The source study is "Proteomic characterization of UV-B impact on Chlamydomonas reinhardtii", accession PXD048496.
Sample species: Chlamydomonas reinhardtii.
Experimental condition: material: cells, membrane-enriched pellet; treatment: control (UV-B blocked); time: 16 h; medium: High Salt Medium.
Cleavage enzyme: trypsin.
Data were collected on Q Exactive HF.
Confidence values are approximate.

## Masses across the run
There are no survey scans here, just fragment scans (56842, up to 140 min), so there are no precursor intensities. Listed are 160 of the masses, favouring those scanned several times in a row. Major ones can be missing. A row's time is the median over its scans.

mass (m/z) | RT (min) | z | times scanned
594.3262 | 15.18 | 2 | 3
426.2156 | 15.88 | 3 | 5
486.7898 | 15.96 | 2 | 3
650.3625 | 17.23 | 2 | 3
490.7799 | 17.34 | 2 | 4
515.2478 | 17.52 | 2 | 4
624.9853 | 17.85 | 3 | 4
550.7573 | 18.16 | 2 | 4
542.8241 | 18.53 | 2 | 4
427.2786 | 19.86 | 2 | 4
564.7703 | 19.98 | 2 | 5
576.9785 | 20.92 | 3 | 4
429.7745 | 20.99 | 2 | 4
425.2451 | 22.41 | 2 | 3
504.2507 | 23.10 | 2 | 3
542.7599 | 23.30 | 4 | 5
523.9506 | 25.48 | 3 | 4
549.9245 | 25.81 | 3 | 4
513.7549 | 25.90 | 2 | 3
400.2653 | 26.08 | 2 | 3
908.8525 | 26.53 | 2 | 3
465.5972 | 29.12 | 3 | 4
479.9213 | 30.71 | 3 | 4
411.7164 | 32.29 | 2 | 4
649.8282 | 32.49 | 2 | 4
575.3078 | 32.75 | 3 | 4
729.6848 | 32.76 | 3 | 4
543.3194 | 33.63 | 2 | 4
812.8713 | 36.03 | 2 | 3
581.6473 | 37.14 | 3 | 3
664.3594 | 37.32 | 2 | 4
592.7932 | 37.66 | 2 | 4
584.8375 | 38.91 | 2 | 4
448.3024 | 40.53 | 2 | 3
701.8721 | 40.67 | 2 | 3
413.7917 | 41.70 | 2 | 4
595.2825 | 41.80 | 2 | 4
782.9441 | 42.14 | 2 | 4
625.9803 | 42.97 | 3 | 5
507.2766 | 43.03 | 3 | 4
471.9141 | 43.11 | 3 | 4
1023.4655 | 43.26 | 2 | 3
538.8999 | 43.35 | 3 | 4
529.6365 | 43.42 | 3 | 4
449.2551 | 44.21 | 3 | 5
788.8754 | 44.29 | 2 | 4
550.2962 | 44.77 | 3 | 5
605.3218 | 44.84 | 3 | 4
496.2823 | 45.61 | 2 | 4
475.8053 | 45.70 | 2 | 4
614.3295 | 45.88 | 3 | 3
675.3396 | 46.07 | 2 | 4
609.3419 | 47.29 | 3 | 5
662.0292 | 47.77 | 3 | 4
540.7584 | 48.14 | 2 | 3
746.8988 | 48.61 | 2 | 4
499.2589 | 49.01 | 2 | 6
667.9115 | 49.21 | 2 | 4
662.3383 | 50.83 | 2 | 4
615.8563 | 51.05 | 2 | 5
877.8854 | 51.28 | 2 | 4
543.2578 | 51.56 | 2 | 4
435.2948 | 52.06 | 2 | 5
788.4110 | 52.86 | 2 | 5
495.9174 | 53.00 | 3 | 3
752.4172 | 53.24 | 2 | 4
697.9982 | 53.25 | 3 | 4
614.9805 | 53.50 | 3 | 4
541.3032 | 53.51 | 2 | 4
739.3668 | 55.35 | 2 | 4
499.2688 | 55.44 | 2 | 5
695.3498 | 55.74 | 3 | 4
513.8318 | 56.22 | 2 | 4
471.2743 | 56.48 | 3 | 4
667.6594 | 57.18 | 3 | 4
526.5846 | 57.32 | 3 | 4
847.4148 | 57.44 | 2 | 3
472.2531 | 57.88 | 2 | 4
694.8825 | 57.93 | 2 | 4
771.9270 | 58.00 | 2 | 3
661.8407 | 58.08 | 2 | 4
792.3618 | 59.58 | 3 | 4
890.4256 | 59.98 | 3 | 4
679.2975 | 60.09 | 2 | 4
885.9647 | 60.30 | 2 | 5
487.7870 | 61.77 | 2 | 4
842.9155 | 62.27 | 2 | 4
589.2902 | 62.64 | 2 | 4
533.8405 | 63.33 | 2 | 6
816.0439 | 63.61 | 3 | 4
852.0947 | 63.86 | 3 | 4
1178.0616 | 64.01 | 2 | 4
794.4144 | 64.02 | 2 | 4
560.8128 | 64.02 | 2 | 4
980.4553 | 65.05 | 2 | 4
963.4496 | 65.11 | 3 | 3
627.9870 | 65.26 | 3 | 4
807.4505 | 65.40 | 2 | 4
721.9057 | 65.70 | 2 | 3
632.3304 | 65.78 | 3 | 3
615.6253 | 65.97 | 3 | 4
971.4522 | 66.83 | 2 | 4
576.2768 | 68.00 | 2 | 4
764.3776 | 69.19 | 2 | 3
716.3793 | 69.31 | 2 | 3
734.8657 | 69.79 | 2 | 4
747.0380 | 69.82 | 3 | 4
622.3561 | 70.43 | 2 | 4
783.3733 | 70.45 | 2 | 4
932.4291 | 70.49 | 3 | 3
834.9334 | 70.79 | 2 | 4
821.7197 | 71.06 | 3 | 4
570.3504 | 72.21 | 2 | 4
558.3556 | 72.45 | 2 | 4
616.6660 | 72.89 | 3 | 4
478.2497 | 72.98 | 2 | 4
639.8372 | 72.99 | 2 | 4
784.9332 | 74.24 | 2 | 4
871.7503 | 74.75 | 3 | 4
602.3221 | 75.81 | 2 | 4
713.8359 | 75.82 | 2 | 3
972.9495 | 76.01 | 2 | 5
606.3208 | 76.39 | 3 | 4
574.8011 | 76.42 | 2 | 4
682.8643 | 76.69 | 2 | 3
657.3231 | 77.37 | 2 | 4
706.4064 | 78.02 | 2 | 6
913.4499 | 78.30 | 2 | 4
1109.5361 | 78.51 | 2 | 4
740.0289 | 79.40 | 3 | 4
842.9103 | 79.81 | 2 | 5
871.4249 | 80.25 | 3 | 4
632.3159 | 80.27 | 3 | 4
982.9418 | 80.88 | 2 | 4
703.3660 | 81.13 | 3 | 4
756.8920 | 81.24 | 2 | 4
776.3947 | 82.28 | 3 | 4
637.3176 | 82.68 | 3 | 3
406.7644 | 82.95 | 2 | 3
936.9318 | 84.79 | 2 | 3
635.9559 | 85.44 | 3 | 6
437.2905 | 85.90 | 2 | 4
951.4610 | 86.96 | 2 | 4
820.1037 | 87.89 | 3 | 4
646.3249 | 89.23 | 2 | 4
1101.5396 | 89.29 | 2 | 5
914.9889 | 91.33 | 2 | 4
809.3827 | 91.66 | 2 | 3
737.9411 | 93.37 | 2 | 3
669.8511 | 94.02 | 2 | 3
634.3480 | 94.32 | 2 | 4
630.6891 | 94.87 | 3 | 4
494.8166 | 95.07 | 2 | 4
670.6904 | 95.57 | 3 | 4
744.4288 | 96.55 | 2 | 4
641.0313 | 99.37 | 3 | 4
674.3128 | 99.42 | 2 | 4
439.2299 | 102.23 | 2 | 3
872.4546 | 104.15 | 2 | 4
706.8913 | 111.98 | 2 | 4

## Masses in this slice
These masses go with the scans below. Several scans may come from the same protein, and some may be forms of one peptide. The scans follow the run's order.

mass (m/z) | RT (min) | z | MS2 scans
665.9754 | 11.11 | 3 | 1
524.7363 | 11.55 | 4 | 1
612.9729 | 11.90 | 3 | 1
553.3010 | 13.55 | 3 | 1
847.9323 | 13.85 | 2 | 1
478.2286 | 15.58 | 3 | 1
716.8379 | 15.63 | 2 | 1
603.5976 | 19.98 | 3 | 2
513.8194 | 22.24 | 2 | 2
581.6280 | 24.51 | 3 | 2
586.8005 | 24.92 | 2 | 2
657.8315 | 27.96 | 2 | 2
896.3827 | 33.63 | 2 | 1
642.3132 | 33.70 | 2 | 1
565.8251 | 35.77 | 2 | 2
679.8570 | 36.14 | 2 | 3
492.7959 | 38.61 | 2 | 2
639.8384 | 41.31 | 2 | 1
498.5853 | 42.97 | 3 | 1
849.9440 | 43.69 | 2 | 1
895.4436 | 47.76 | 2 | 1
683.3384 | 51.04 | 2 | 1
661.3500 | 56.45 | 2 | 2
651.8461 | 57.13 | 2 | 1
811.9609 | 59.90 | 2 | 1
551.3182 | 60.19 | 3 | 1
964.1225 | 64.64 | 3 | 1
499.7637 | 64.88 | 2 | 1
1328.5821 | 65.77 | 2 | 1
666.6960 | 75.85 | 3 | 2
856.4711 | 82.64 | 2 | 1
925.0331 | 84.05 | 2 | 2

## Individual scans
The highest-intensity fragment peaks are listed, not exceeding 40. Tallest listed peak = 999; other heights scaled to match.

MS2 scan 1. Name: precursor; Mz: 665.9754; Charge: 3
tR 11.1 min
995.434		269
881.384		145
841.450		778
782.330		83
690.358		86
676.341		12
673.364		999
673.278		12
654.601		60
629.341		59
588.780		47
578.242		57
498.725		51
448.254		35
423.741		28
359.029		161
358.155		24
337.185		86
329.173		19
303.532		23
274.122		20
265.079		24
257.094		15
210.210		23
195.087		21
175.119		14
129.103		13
Rank 1: LC[Carbamidomethyl]EQHNVNC[Carbamidomethyl]PAPQTTAR
Confidence in the match: secure
Lower-ranked matches: none in contention
Fragment ions:
673.364 → y6
841.450 → y8
995.434 → b8
881.384 → b7
337.185 → y6²⁺
782.330 → b6
578.242 → b9²⁺
448.254 → y4
274.122 → b2
175.119 → y1

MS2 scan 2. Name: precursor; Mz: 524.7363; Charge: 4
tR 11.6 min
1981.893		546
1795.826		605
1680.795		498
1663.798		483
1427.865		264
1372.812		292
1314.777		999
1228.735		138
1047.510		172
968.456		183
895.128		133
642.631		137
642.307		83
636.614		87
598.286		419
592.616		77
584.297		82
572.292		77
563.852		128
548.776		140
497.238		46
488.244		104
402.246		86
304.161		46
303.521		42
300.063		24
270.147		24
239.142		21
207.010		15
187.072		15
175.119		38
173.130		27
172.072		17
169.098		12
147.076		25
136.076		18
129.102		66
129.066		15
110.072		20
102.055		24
Rank 1: GGGEDERYQESVAEREER
Confidence in the match: probable
Lower-ranked matches: none in contention
Fragment ions:
1795.826 → y14
1981.893 → y16
1680.795 → y13
488.244 → y8²⁺
304.161 → y2
175.119 → y1
102.055 → imm(E)
136.076 → imm(Y)
172.072 → b3

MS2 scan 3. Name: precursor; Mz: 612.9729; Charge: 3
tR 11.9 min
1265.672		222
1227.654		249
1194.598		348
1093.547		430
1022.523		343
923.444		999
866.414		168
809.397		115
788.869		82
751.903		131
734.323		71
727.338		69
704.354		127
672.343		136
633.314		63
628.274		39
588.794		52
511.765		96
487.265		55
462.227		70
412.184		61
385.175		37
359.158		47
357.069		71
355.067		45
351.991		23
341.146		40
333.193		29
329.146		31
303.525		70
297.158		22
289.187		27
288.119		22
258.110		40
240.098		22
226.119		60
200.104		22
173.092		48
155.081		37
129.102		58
Rank 1: ATADAAAATAVGGHGQAGPSR
Confidence in the match: secure
Lower-ranked matches: none in contention
Fragment ions:
923.444 → y10
1093.547 → y12
1194.598 → y13
1022.523 → y11
866.414 → y9
672.343 → y7
704.354 → y16²⁺
809.397 → y8
511.765 → y11²⁺
788.869 → y18-NH3²⁺
462.227 → y10²⁺
633.314 → y14²⁺
412.184 → b5-H2O
226.119 → b3-H2O
487.265 → y5
588.794 → y13-H2O²⁺
173.092 → b2
359.158 → b4
341.146 → b4-H2O
258.110 → int(ADA)
155.081 → b2-H2O
329.146 → int(ADAA)
288.119 → int(TAD)
200.104 → y4-NH3²⁺

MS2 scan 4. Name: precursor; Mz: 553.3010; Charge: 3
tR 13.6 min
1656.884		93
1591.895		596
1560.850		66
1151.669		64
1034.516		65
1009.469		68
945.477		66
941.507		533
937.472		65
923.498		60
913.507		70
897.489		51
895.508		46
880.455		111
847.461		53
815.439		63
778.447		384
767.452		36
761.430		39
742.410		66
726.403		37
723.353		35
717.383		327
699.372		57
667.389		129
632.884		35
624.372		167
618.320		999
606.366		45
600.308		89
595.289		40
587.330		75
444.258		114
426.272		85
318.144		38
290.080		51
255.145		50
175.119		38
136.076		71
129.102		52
Rank 1: KPVTPTPGYVSSATPR
Confidence in the match: secure
Lower-ranked matches: none in contention
Fragment ions:
618.320 → y6
941.507 → b9
778.447 → b8
717.383 → y7
624.372 → b6
444.258 → y4
880.455 → y8
600.308 → y6-H2O
426.272 → b4
136.076 → imm(Y)
1034.516 → y10
937.472 → y9
923.498 → b9-H2O
699.372 → y7-H2O
255.145 → y2-NH3
606.366 → b6-H2O
175.119 → y1
318.144 → int(PGY)

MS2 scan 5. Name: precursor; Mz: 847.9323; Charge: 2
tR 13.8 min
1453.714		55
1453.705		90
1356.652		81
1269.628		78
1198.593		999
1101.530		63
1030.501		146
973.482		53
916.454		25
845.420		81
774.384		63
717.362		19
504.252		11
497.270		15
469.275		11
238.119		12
Rank 1: GLAPSAPAGGAAGGGVAGGSGR
Confidence in the match: secure
Lower-ranked matches: none in contention
Fragment ions:
1198.593 → y16
1030.501 → y14
1356.652 → y18
845.420 → y11
1269.628 → y17
1101.530 → y15
774.384 → y10
1453.714 → y19
973.482 → y13
916.454 → y12
717.362 → y9
497.270 → b6
469.275 → a6
504.252 → y6

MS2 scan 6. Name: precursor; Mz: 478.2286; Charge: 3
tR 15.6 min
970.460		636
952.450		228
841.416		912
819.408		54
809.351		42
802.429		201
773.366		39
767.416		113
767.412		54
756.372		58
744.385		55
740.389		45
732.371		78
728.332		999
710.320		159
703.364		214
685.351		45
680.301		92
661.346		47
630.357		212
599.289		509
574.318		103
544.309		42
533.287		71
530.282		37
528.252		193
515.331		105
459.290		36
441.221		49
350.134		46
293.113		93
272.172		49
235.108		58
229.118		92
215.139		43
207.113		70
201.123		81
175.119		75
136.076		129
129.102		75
Rank 1: LDAYEIEASHER
Confidence in the match: secure
Lower-ranked matches: none in contention
Fragment ions:
728.332 → y6
841.416 → y7
970.460 → y8
599.289 → y5
952.450 → y8-H2O
528.252 → y4
710.320 → y6-H2O
136.076 → imm(Y)
293.113 → int(YE)
229.118 → b2
201.123 → a2
175.119 → y1
207.113 → int(AY-CO)
235.108 → int(AY)
441.221 → y3
350.134 → int(DAY)

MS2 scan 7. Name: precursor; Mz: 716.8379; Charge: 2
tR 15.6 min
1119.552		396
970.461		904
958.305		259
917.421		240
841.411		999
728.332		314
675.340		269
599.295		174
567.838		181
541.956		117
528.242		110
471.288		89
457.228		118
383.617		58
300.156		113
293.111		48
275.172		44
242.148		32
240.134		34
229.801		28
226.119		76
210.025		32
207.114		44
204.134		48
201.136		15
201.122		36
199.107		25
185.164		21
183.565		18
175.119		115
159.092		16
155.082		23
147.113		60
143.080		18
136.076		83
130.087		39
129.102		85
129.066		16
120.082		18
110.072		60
The same neutral mass as scan 6, in a different charge state and at about the same time. The peaks in common include that scan's y1, y5, y6, y7 and y8.
Rank 1: LDAYEIEASHER
Confidence in the match: secure
Lower-ranked matches: none in contention
Fragment ions:
841.411 → y7
970.461 → y8
728.332 → y6
599.295 → y5
175.119 → y1
300.156 → b3
136.076 → imm(Y)
110.072 → imm(H)
293.111 → int(YE)
201.122 → a2

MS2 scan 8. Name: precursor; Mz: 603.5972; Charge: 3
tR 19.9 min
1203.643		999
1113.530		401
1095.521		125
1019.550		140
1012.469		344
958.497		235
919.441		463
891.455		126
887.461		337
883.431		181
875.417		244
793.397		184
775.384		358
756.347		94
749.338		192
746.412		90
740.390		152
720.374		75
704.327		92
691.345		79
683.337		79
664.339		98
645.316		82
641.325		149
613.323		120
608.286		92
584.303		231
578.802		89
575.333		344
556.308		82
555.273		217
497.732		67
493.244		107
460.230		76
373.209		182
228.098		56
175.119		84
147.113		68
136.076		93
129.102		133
Rank 1: TNGEM[Oxidation]FTHTFSETYK
Confidence in the match: probable
Lower-ranked matches: none in contention
Fragment ions:
1113.530 → y9
1012.469 → y8
875.417 → y7
129.102 → y1-H2O
1095.521 → y9-H2O
756.347 → y6-H2O
136.076 → imm(Y)
704.327 → y11²⁺
147.113 → y1
497.732 → y8-H2O²⁺

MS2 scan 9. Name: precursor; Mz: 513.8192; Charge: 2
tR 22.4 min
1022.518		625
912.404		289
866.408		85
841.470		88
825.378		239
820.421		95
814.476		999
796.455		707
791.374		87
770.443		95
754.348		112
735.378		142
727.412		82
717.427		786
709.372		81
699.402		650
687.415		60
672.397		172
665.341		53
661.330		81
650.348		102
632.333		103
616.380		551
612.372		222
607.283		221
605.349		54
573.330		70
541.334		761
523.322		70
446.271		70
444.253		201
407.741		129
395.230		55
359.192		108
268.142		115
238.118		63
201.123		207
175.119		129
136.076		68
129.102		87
Rank 1: IVPTGLAVTR
Confidence in the match: secure
Lower-ranked matches: none in contention
Fragment ions:
814.476 → y8
717.427 → y7
796.455 → y8-H2O
699.402 → y7-H2O
616.380 → y6
201.123 → int(VT)
175.119 → y1
407.741 → y8²⁺
446.271 → y4

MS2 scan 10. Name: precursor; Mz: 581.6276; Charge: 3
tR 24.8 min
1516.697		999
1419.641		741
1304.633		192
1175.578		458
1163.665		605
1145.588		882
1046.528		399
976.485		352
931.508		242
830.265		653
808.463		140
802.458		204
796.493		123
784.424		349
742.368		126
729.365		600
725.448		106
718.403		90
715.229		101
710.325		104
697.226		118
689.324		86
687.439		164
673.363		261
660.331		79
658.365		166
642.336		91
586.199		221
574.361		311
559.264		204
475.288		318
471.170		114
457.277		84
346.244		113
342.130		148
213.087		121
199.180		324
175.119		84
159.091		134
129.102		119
Rank 1: no peptide assigned

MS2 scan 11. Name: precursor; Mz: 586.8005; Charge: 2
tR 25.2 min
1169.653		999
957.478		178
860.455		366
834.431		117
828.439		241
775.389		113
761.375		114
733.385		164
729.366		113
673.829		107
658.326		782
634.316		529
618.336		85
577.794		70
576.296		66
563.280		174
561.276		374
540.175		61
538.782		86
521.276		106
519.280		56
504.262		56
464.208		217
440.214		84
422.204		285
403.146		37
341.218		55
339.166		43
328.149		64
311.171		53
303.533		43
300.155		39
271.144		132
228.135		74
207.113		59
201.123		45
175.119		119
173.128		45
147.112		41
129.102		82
Rank 1: [Gln->pyro-Glu]-QNITVAVSSDR
Confidence in the match: secure
Lower-ranked matches: none in contention
Fragment ions:
634.316 → y6
422.204 → b4-H2O
464.208 → y4
563.280 → y5
733.385 → y7
175.119 → y1
834.431 → y8
521.276 → b5-H2O
440.214 → b4
577.794 → precursor-H2O²⁺
311.171 → a3
339.166 → b3

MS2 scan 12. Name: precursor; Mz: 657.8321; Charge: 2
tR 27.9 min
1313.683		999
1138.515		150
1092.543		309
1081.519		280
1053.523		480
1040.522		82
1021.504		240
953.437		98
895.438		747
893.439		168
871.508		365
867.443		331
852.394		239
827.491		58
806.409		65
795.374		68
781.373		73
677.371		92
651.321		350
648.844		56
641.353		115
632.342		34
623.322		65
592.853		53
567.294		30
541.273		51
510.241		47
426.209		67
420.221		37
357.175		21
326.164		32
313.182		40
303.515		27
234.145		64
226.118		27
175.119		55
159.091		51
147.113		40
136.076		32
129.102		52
Rank 1: [Gln->pyro-Glu]-QSARPQPFWSK
Confidence in the match: secure
Lower-ranked matches: none in contention
Fragment ions:
895.438 → b8
1053.523 → a9
651.321 → b6
867.443 → a8
1081.519 → b9
426.209 → b4
623.322 → a6
234.145 → y2
129.102 → y1-H2O
159.091 → imm(W)
147.113 → y1
420.221 → y3
326.164 → b6²⁺
567.294 → y4

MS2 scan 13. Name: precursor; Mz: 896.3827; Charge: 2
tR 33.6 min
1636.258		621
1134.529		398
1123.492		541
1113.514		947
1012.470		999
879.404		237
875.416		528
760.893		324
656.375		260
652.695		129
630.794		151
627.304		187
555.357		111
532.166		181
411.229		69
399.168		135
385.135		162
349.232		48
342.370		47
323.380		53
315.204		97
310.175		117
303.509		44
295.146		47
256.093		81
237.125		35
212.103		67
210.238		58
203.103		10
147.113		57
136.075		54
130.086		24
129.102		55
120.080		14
Compared with scan 8, this peptide measures about 17.02 Da lighter. Shared peaks include that scan's y1, y7, y8 and y9.
Rank 1: TN[Ammonia-loss]GEM[Oxidation]FTHTFSETYK
Confidence in the match: favoured
Lower-ranked matches: none in contention
Fragment ions:
1012.470 → y8
1113.514 → y9
875.416 → y7
627.304 → y5
532.166 → b5
385.135 → b4
630.794 → y10²⁺
310.175 → y2
256.093 → b3
411.229 → y3
147.113 → y1
129.102 → y1-H2O
136.075 → imm(Y)
130.086 → y1-NH3
120.080 → imm(F)

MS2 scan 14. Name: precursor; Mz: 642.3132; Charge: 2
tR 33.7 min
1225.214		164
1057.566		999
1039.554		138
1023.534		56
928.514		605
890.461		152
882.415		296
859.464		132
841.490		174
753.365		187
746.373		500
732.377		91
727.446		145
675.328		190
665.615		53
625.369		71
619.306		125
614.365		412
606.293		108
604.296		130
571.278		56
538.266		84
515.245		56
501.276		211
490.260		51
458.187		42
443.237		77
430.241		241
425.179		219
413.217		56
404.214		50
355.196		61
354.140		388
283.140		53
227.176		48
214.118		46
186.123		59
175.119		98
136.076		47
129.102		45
Rank 1: [Gln->pyro-Glu]-QNQALAAAEDAAK
Confidence in the match: secure
Lower-ranked matches: none in contention
Fragment ions:
746.373 → y8
354.140 → b3
425.179 → b4
675.328 → y7
859.464 → y9
604.296 → y6
538.266 → b5
515.245 → y5-H2O
404.214 → y4
214.118 → int(AAA)
129.102 → y1-H2O
Probable co-eluting peptide: ILESNLLAPGTR, charge 2, m/z 642.37; its peaks: y1 175.119, b2 227.176, y4 430.241, y5 501.276, y6 614.365, y7 727.446, y8 841.490, y10 1057.566

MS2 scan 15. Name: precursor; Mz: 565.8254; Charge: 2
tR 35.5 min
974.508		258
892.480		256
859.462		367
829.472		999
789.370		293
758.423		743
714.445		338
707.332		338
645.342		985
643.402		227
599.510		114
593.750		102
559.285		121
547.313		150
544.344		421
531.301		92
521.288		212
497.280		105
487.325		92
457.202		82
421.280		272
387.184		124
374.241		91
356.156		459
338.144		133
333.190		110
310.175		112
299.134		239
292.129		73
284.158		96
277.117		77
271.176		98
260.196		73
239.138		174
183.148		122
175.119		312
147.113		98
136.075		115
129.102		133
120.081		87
Rank 1: TSIDAVGLNLK
Confidence in the match: secure
Lower-ranked matches: none in contention
Fragment ions:
829.472 → y8
544.344 → y5
714.445 → y7
643.402 → y6
129.102 → y1-H2O
387.184 → int(SIDA)
147.113 → y1
284.158 → b3-H2O
487.325 → y4
374.241 → y3
260.196 → y2

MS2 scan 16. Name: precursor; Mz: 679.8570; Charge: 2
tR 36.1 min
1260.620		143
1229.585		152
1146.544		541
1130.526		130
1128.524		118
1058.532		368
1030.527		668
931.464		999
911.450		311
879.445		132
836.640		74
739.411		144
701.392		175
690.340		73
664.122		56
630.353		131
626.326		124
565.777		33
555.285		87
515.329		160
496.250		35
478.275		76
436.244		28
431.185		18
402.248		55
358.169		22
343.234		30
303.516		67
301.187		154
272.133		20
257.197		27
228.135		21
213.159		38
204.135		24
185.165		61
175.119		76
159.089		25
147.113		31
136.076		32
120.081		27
Rank 1: none found

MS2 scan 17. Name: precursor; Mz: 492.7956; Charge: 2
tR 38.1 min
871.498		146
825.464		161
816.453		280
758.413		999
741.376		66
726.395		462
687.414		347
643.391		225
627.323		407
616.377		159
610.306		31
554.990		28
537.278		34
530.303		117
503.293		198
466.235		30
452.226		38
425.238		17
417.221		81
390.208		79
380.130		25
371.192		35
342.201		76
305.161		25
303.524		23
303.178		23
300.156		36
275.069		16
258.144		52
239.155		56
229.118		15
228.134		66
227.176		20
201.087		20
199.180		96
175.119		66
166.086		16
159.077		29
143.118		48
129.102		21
Rank 1: LIDLINAGR
Confidence in the match: secure
Lower-ranked matches: none in contention
Fragment ions:
758.413 → y7
643.391 → y6
871.498 → y8
530.303 → y5
199.180 → a2
417.221 → y4
342.201 → b3
228.134 → int(IN)
175.119 → y1
371.192 → y7-NH3²⁺
303.178 → y3
227.176 → b2
229.118 → int(ID)
Probable co-eluting peptide: GLEAILSQR, charge 2, m/z 493.78; its peaks: b3 300.156, y3 390.208, y4 503.293, y5 616.377, y6 687.414, y7 816.453

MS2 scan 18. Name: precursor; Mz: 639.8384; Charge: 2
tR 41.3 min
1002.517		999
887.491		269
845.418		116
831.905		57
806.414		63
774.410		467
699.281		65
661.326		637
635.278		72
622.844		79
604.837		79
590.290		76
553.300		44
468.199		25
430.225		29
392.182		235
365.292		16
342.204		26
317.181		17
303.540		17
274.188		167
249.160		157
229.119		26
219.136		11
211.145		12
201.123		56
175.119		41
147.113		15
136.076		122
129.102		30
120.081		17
Rank 1: YLDLIANSDVR
Confidence in the match: secure
Lower-ranked matches: none in contention
Fragment ions:
1002.517 → y9
661.326 → y6
774.410 → y7
887.491 → y8
392.182 → b3
274.188 → y2
249.160 → a2
136.076 → imm(Y)
590.290 → y5
201.123 → int(LD-CO)
175.119 → y1
229.119 → int(LD)
342.204 → int(LDL)

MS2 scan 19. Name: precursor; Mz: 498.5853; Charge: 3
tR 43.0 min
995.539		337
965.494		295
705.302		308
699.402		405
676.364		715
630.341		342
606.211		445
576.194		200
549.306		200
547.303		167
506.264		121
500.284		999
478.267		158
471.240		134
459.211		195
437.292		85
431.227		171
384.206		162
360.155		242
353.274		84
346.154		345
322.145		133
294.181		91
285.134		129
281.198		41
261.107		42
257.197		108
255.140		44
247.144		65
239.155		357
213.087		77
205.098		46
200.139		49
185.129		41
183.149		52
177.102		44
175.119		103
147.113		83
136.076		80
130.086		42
Rank 1: FHVSM[Oxidation]SLPDFVAK
Confidence in the match: secure
Lower-ranked matches: none in contention
Fragment ions:
676.364 → y6
705.302 → b6
360.155 → int(PDF)
384.206 → b3
471.240 → b4
285.134 → b2
147.113 → y1
200.139 → y2-H2O
130.086 → y1-NH3

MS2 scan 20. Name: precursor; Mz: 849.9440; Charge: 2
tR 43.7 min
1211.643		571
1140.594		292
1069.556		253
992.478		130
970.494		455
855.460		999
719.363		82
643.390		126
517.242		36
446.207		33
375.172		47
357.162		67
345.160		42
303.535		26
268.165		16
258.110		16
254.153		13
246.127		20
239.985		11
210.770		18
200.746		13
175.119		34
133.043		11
Rank 1: ITC[Carbamidomethyl]LAAVDPDQVVAAR
Confidence in the match: secure
Lower-ranked matches: none in contention
Fragment ions:
855.460 → y8
1211.643 → y12
970.494 → y9
1140.594 → y11
1069.556 → y10
643.390 → y6
357.162 → b3-H2O
375.172 → b3
345.160 → int(C[Carbamidomethyl]LA)
175.119 → y1
446.207 → int(TC[Carbamidomethyl]LA)
133.043 → imm(C(cam))

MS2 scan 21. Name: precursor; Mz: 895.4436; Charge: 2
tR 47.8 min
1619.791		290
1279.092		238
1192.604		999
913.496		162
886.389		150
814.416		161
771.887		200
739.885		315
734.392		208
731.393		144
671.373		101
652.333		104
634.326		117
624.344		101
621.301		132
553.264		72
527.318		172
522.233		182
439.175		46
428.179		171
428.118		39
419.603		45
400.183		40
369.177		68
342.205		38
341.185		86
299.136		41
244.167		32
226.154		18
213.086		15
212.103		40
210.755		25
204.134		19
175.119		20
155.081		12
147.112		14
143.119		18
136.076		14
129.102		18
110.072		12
Rank 1: AVPGGSEPDFVLVSC[Carbamidomethyl]AGK
Confidence in the match: probable
Lower-ranked matches: none in contention
Fragment ions:
1192.604 → y11
1619.791 → y16
734.392 → y7
522.233 → y5
428.179 → int(PGGSE)
621.301 → y6
671.373 → int(PDFVLV)
299.136 → int(PGGS)
212.103 → int(PGG)
204.134 → y2
143.119 → a2
129.102 → y1-H2O
213.086 → int(PD)
147.112 → y1
155.081 → int(PG)

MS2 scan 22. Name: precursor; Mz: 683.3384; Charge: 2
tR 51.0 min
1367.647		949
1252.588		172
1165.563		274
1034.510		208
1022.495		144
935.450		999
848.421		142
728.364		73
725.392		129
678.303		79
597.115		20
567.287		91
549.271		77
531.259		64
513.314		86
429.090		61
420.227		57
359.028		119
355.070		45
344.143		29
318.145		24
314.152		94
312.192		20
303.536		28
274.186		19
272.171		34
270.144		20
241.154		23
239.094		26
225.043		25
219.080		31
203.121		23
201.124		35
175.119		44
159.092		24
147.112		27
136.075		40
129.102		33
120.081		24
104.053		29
Rank 1: ISMVSGLEEC[Carbamidomethyl]LK
Confidence in the match: secure
Lower-ranked matches: none in contention
Fragment ions:
935.450 → y8
1165.563 → y10
1034.510 → y9
1252.588 → y11
848.421 → y7
314.152 → b3-H2O
678.303 → y5
549.271 → y4
531.259 → y4-H2O
420.227 → y3
201.124 → b2
129.102 → y1-H2O
219.080 → int(SM)
104.053 → imm(M)
147.112 → y1
318.145 → int(SMV)

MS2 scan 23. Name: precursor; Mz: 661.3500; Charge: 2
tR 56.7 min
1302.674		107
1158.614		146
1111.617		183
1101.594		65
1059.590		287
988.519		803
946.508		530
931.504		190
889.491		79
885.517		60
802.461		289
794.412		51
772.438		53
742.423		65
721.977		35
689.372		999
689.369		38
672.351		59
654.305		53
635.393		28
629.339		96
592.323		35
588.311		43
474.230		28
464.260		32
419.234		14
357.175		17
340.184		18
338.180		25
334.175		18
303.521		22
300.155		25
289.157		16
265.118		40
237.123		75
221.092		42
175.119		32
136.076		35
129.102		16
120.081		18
Rank 1: YGLGELPQAFAR
Confidence in the match: secure
Lower-ranked matches: none in contention
Fragment ions:
689.372 → y6
988.519 → y9
802.461 → y7
931.504 → y8
1158.614 → y11
1101.594 → y10
672.351 → y6-NH3
221.092 → b2
136.076 → imm(Y)
592.323 → y5
175.119 → y1
464.260 → y4
300.155 → int(LGE)
334.175 → b3
120.081 → imm(F)
340.184 → int(ELP)
357.175 → int(GLGE)

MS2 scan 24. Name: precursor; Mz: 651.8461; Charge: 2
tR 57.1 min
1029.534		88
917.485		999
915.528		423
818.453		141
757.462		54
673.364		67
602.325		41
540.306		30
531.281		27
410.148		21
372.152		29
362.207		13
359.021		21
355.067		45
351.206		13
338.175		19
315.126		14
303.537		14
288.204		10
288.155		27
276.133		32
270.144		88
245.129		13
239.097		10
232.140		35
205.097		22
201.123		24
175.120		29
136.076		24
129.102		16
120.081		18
Rank 1: [Formyl]-TAGGGLSFGAPALR
Confidence in the match: uncertain
Lower-ranked matches: none in contention
Fragment ions:
818.453 → y8
372.152 → b5
175.120 → y1
120.081 → imm(F)
288.204 → y2

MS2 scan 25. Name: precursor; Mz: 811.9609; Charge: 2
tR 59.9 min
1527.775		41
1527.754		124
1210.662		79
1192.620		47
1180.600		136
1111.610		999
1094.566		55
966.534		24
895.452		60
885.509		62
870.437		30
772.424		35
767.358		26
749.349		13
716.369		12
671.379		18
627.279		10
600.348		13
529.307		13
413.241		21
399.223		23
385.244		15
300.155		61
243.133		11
Rank 1: LDALVPELTAAPAVSR
Confidence in the match: secure
Lower-ranked matches: none in contention
Fragment ions:
1111.610 → y11
1210.662 → y12
885.509 → y9
300.155 → b3
1094.566 → y11-NH3
772.424 → y8
399.223 → int(DALV)
413.241 → b4
671.379 → y7
385.244 → a4
529.307 → y5
600.348 → y6
243.133 → int(EL)

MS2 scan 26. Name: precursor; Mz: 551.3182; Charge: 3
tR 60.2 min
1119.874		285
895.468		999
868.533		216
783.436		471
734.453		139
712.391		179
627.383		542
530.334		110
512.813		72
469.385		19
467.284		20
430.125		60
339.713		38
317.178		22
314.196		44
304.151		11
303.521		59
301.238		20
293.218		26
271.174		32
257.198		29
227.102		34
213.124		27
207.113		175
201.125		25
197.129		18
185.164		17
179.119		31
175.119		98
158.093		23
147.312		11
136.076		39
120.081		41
Rank 1: LLDRVDALEPELLR
Confidence in the match: probable
Lower-ranked matches: none in contention
Fragment ions:
627.383 → y5
783.436 → b7
530.334 → y4
175.119 → y1
314.196 → y5²⁺
271.174 → y2-NH3
158.093 → y1-NH3

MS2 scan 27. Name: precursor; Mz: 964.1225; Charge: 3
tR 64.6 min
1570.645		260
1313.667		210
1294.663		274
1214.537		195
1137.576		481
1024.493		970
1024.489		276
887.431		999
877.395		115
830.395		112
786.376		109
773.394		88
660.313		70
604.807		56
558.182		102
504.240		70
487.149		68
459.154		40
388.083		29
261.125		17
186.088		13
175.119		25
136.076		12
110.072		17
Rank 1: C[Pyro-carbamidomethyl]DEVAAALREDGINANALHGGLNQNER
Confidence in the match: uncertain
Lower-ranked matches: none in contention
Fragment ions:
887.431 → y8
1024.493 → y9
1137.576 → y10
877.395 → b17²⁺
558.182 → b5
773.394 → y6
660.313 → y5
504.240 → y9-NH3²⁺
487.149 → b4
604.807 → y11²⁺
459.154 → a4
388.083 → b3
175.119 → y1
110.072 → imm(H)
186.088 → int(NA)

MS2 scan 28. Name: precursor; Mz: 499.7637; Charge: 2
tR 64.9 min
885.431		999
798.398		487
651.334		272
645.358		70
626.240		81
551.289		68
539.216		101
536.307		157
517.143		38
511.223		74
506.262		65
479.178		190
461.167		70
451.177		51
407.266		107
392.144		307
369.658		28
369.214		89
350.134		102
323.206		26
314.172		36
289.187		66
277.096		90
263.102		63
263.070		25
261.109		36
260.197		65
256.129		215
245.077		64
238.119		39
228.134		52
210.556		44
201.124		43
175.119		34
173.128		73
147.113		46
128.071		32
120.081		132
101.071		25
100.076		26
Rank 1: ISFDEFLK
Confidence in the match: secure
Lower-ranked matches: none in contention
Fragment ions:
885.431 → y7
798.398 → y6
392.144 → int(FDE)
651.334 → y5
479.178 → int(SFDE)
536.307 → y4
120.081 → imm(F)
407.266 → y3
350.134 → int(SFD)
539.216 → int(FDEF)
173.128 → a2
260.197 → y2
245.077 → int(DE)
263.102 → int(FD)
147.113 → y1
201.124 → b2

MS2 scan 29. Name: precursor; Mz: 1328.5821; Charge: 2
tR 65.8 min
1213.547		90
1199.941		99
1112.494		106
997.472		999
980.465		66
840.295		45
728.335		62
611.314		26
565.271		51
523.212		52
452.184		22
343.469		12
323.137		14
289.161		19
Rank 1: EADGPALEDDSTEITDPTAYFENR
Confidence in the match: probable
Lower-ranked matches: none in contention
Fragment ions:
997.472 → y8
1112.494 → y9
1213.547 → y10
728.335 → y5
523.212 → b6-H2O
565.271 → y4
289.161 → y2

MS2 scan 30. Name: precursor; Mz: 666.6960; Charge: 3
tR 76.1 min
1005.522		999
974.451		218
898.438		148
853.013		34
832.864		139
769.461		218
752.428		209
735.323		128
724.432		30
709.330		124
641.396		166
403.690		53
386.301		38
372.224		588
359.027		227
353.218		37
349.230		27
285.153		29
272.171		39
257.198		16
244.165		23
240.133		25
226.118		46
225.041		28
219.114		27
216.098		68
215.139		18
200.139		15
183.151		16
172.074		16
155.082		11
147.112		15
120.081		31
Rank 1: FALTM[Oxidation]EPPAAALQGVIPGAK
Confidence in the match: probable
Lower-ranked matches: none in contention
Fragment ions:
372.224 → y4
974.451 → b9
769.461 → y8
752.428 → y8-NH3
641.396 → y7
709.330 → b6
226.118 → int(PGA)
120.081 → imm(F)
285.153 → int(QGV)
219.114 → b2
240.133 → int(PAA)
215.139 → int(LT)
200.139 → y2-H2O
147.112 → y1
155.082 → int(PG)

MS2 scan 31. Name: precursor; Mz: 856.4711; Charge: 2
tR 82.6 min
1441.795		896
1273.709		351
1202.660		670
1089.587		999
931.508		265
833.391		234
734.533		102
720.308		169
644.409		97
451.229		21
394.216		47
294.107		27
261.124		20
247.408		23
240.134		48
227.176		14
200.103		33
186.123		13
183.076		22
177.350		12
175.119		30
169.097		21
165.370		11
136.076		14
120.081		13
Rank 1: AAGAPAAISAATDALATLR
Confidence in the match: probable
Lower-ranked matches: none in contention
Fragment ions:
1089.587 → y11
1441.795 → y15
1202.660 → y12
1273.709 → y13
931.508 → y9
644.409 → y6
240.134 → int(APA)
200.103 → b3
175.119 → y1
169.097 → int(AP)

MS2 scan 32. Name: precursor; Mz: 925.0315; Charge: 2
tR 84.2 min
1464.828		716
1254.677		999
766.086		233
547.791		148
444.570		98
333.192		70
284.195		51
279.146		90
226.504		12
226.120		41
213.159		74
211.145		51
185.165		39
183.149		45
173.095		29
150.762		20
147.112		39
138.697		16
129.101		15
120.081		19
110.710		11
Rank 1: VIATPLPAGAVLQDAVWK
Confidence in the match: probable
Lower-ranked matches: none in contention
Fragment ions:
1254.677 → y12
1464.828 → y14
213.159 → b2
333.192 → y2
211.145 → int(PL)
284.195 → b3
183.149 → int(PL-CO)
226.120 → int(PAG)
147.112 → y1
185.165 → a2
129.101 → y1-H2O

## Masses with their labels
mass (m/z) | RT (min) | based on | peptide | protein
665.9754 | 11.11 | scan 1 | LC[Carbamidomethyl]EQHNVNC[Carbamidomethyl]PAPQTTAR | Lysine--tRNA ligase (A8J7C8)
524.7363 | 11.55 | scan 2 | GGGEDERYQESVAEREER | SKI-interacting protein SKIP SNW domain-containing protein (A0A2K3E831)
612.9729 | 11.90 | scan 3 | ATADAAAATAVGGHGQAGPSR | Pentacotripeptide-repeat region of PRORP domain-containing protein (A0A2K3DFQ8)
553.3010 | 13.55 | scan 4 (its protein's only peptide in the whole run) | KPVTPTPGYVSSATPR | Uncharacterized protein (A8JG05) (rests on one peptide)
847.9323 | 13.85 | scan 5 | GLAPSAPAGGAAGGGVAGGSGR | Nuclear pore protein (A0A2K3CQ27)
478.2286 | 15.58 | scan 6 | LDAYEIEASHER | F-ATPase gamma subunit (A0A2K3CWG2)
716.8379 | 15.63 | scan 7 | LDAYEIEASHER | F-ATPase gamma subunit (A0A2K3CWG2)
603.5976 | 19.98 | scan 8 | TNGEM[Oxidation]FTHTFSETYK | F-ATPase gamma subunit (A0A2K3CWG2)
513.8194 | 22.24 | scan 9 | IVPTGLAVTR | ER membrane protein complex subunit 1 (A0A2K3E7I4)
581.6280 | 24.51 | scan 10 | unassigned | -
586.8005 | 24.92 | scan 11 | [Gln->pyro-Glu]-QNITVAVSSDR | F-ATPase gamma subunit (A0A2K3CWG2)
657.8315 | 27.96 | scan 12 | [Gln->pyro-Glu]-QSARPQPFWSK | Uncharacterized protein (A8JGI1)
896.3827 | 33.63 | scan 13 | TN[Ammonia-loss]GEM[Oxidation]FTHTFSETYK (uncertain) | F-ATPase gamma subunit (A0A2K3CWG2), if the peptide is right
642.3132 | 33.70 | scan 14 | [Gln->pyro-Glu]-QNQALAAAEDAAK | Polycystin cation channel PKD1/PKD2 domain-containing protein (A0A2K3CPX6)
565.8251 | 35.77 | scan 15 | TSIDAVGLNLK | GP1
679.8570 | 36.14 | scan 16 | unassigned | -
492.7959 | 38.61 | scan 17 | LIDLINAGR | Polycystin cation channel PKD1/PKD2 domain-containing protein (A0A2K3CPX6)
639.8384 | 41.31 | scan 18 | YLDLIANSDVR | Lysine--tRNA ligase (A8J7C8)
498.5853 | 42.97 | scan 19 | FHVSM[Oxidation]SLPDFVAK | Lysine--tRNA ligase (A8J7C8)
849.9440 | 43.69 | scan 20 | ITC[Carbamidomethyl]LAAVDPDQVVAAR | Uncharacterized protein (A0A2K3DZ45)
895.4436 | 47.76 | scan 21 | AVPGGSEPDFVLVSC[Carbamidomethyl]AGK | NAD(P)-binding domain-containing protein (A0A2K3D072)
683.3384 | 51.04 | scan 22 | ISMVSGLEEC[Carbamidomethyl]LK | Lysine--tRNA ligase (A8J7C8)
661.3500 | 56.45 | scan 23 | YGLGELPQAFAR | Guanosine nucleotide diphosphate dissociation inhibitor (A8J146)
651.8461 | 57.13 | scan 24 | [Formyl]-TAGGGLSFGAPALR (only a guess) | Nuclear pore protein (A0A2K3CQ27), if the peptide is right
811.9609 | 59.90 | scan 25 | LDALVPELTAAPAVSR | ER membrane protein complex subunit 1 (A0A2K3E7I4)
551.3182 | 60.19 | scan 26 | LLDRVDALEPELLR | Uncharacterized protein (A8JGI1)
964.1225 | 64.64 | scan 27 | C[Pyro-carbamidomethyl]DEVAAALREDGINANALHGGLNQNER (only a guess) | RNA helicase (A0A2K3DW82), if the peptide is right
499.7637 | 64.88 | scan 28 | ISFDEFLK | Uncharacterized protein (A8JGI1)
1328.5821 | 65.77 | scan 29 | EADGPALEDDSTEITDPTAYFENR | Lysine--tRNA ligase (A8J7C8)
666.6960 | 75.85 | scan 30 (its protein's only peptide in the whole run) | FALTM[Oxidation]EPPAAALQGVIPGAK | Amino acid transporter transmembrane domain-containing protein (A8IF06) (rests on one peptide)
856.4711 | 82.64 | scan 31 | AAGAPAAISAATDALATLR | Plastid lipid-associated protein/fibrillin conserved domain-containing protein (A8J1I3)
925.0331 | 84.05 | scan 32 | VIATPLPAGAVLQDAVWK | Uncharacterized protein (A0A2K3CTG0)

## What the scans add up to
- Scans 1, 18, 19, 22 and 29: 5 peptides of Lysine--tRNA ligase (CHLRE_03g160500v5, A8J7C8). These scans cover residues 64-87, 106-118, 239-249, 402-413 and 432-448 of its 591 residues.
- Scans 6, 7, 8 and 11: 3 peptides of F-ATPase gamma subunit (CHLRE_15g635850v5, A0A2K3CWG2). These scans cover residues 106-116, 160-174 and 235-246 of its 343 residues. Scan 13 may belong here too.
- Scans 9 and 25: 2 peptides of ER membrane protein complex subunit 1 (CHLRE_01g042550v5, A0A2K3E7I4). These scans cover residues 259-274 and 819-828 of its 972 residues.
- Scans 12, 26 and 28: 3 peptides of Uncharacterized protein (CHLRE_12g499350v5, A8JGI1). These scans cover residues 157-167, 321-334 and 337-344 of its 451 residues.
- Scans 14 and 17: 2 peptides of Polycystin cation channel PKD1/PKD2 domain-containing protein (CHLRE_17g715300v5, A0A2K3CPX6). These scans cover residues 821-829 and 850-862 of its 1644 residues.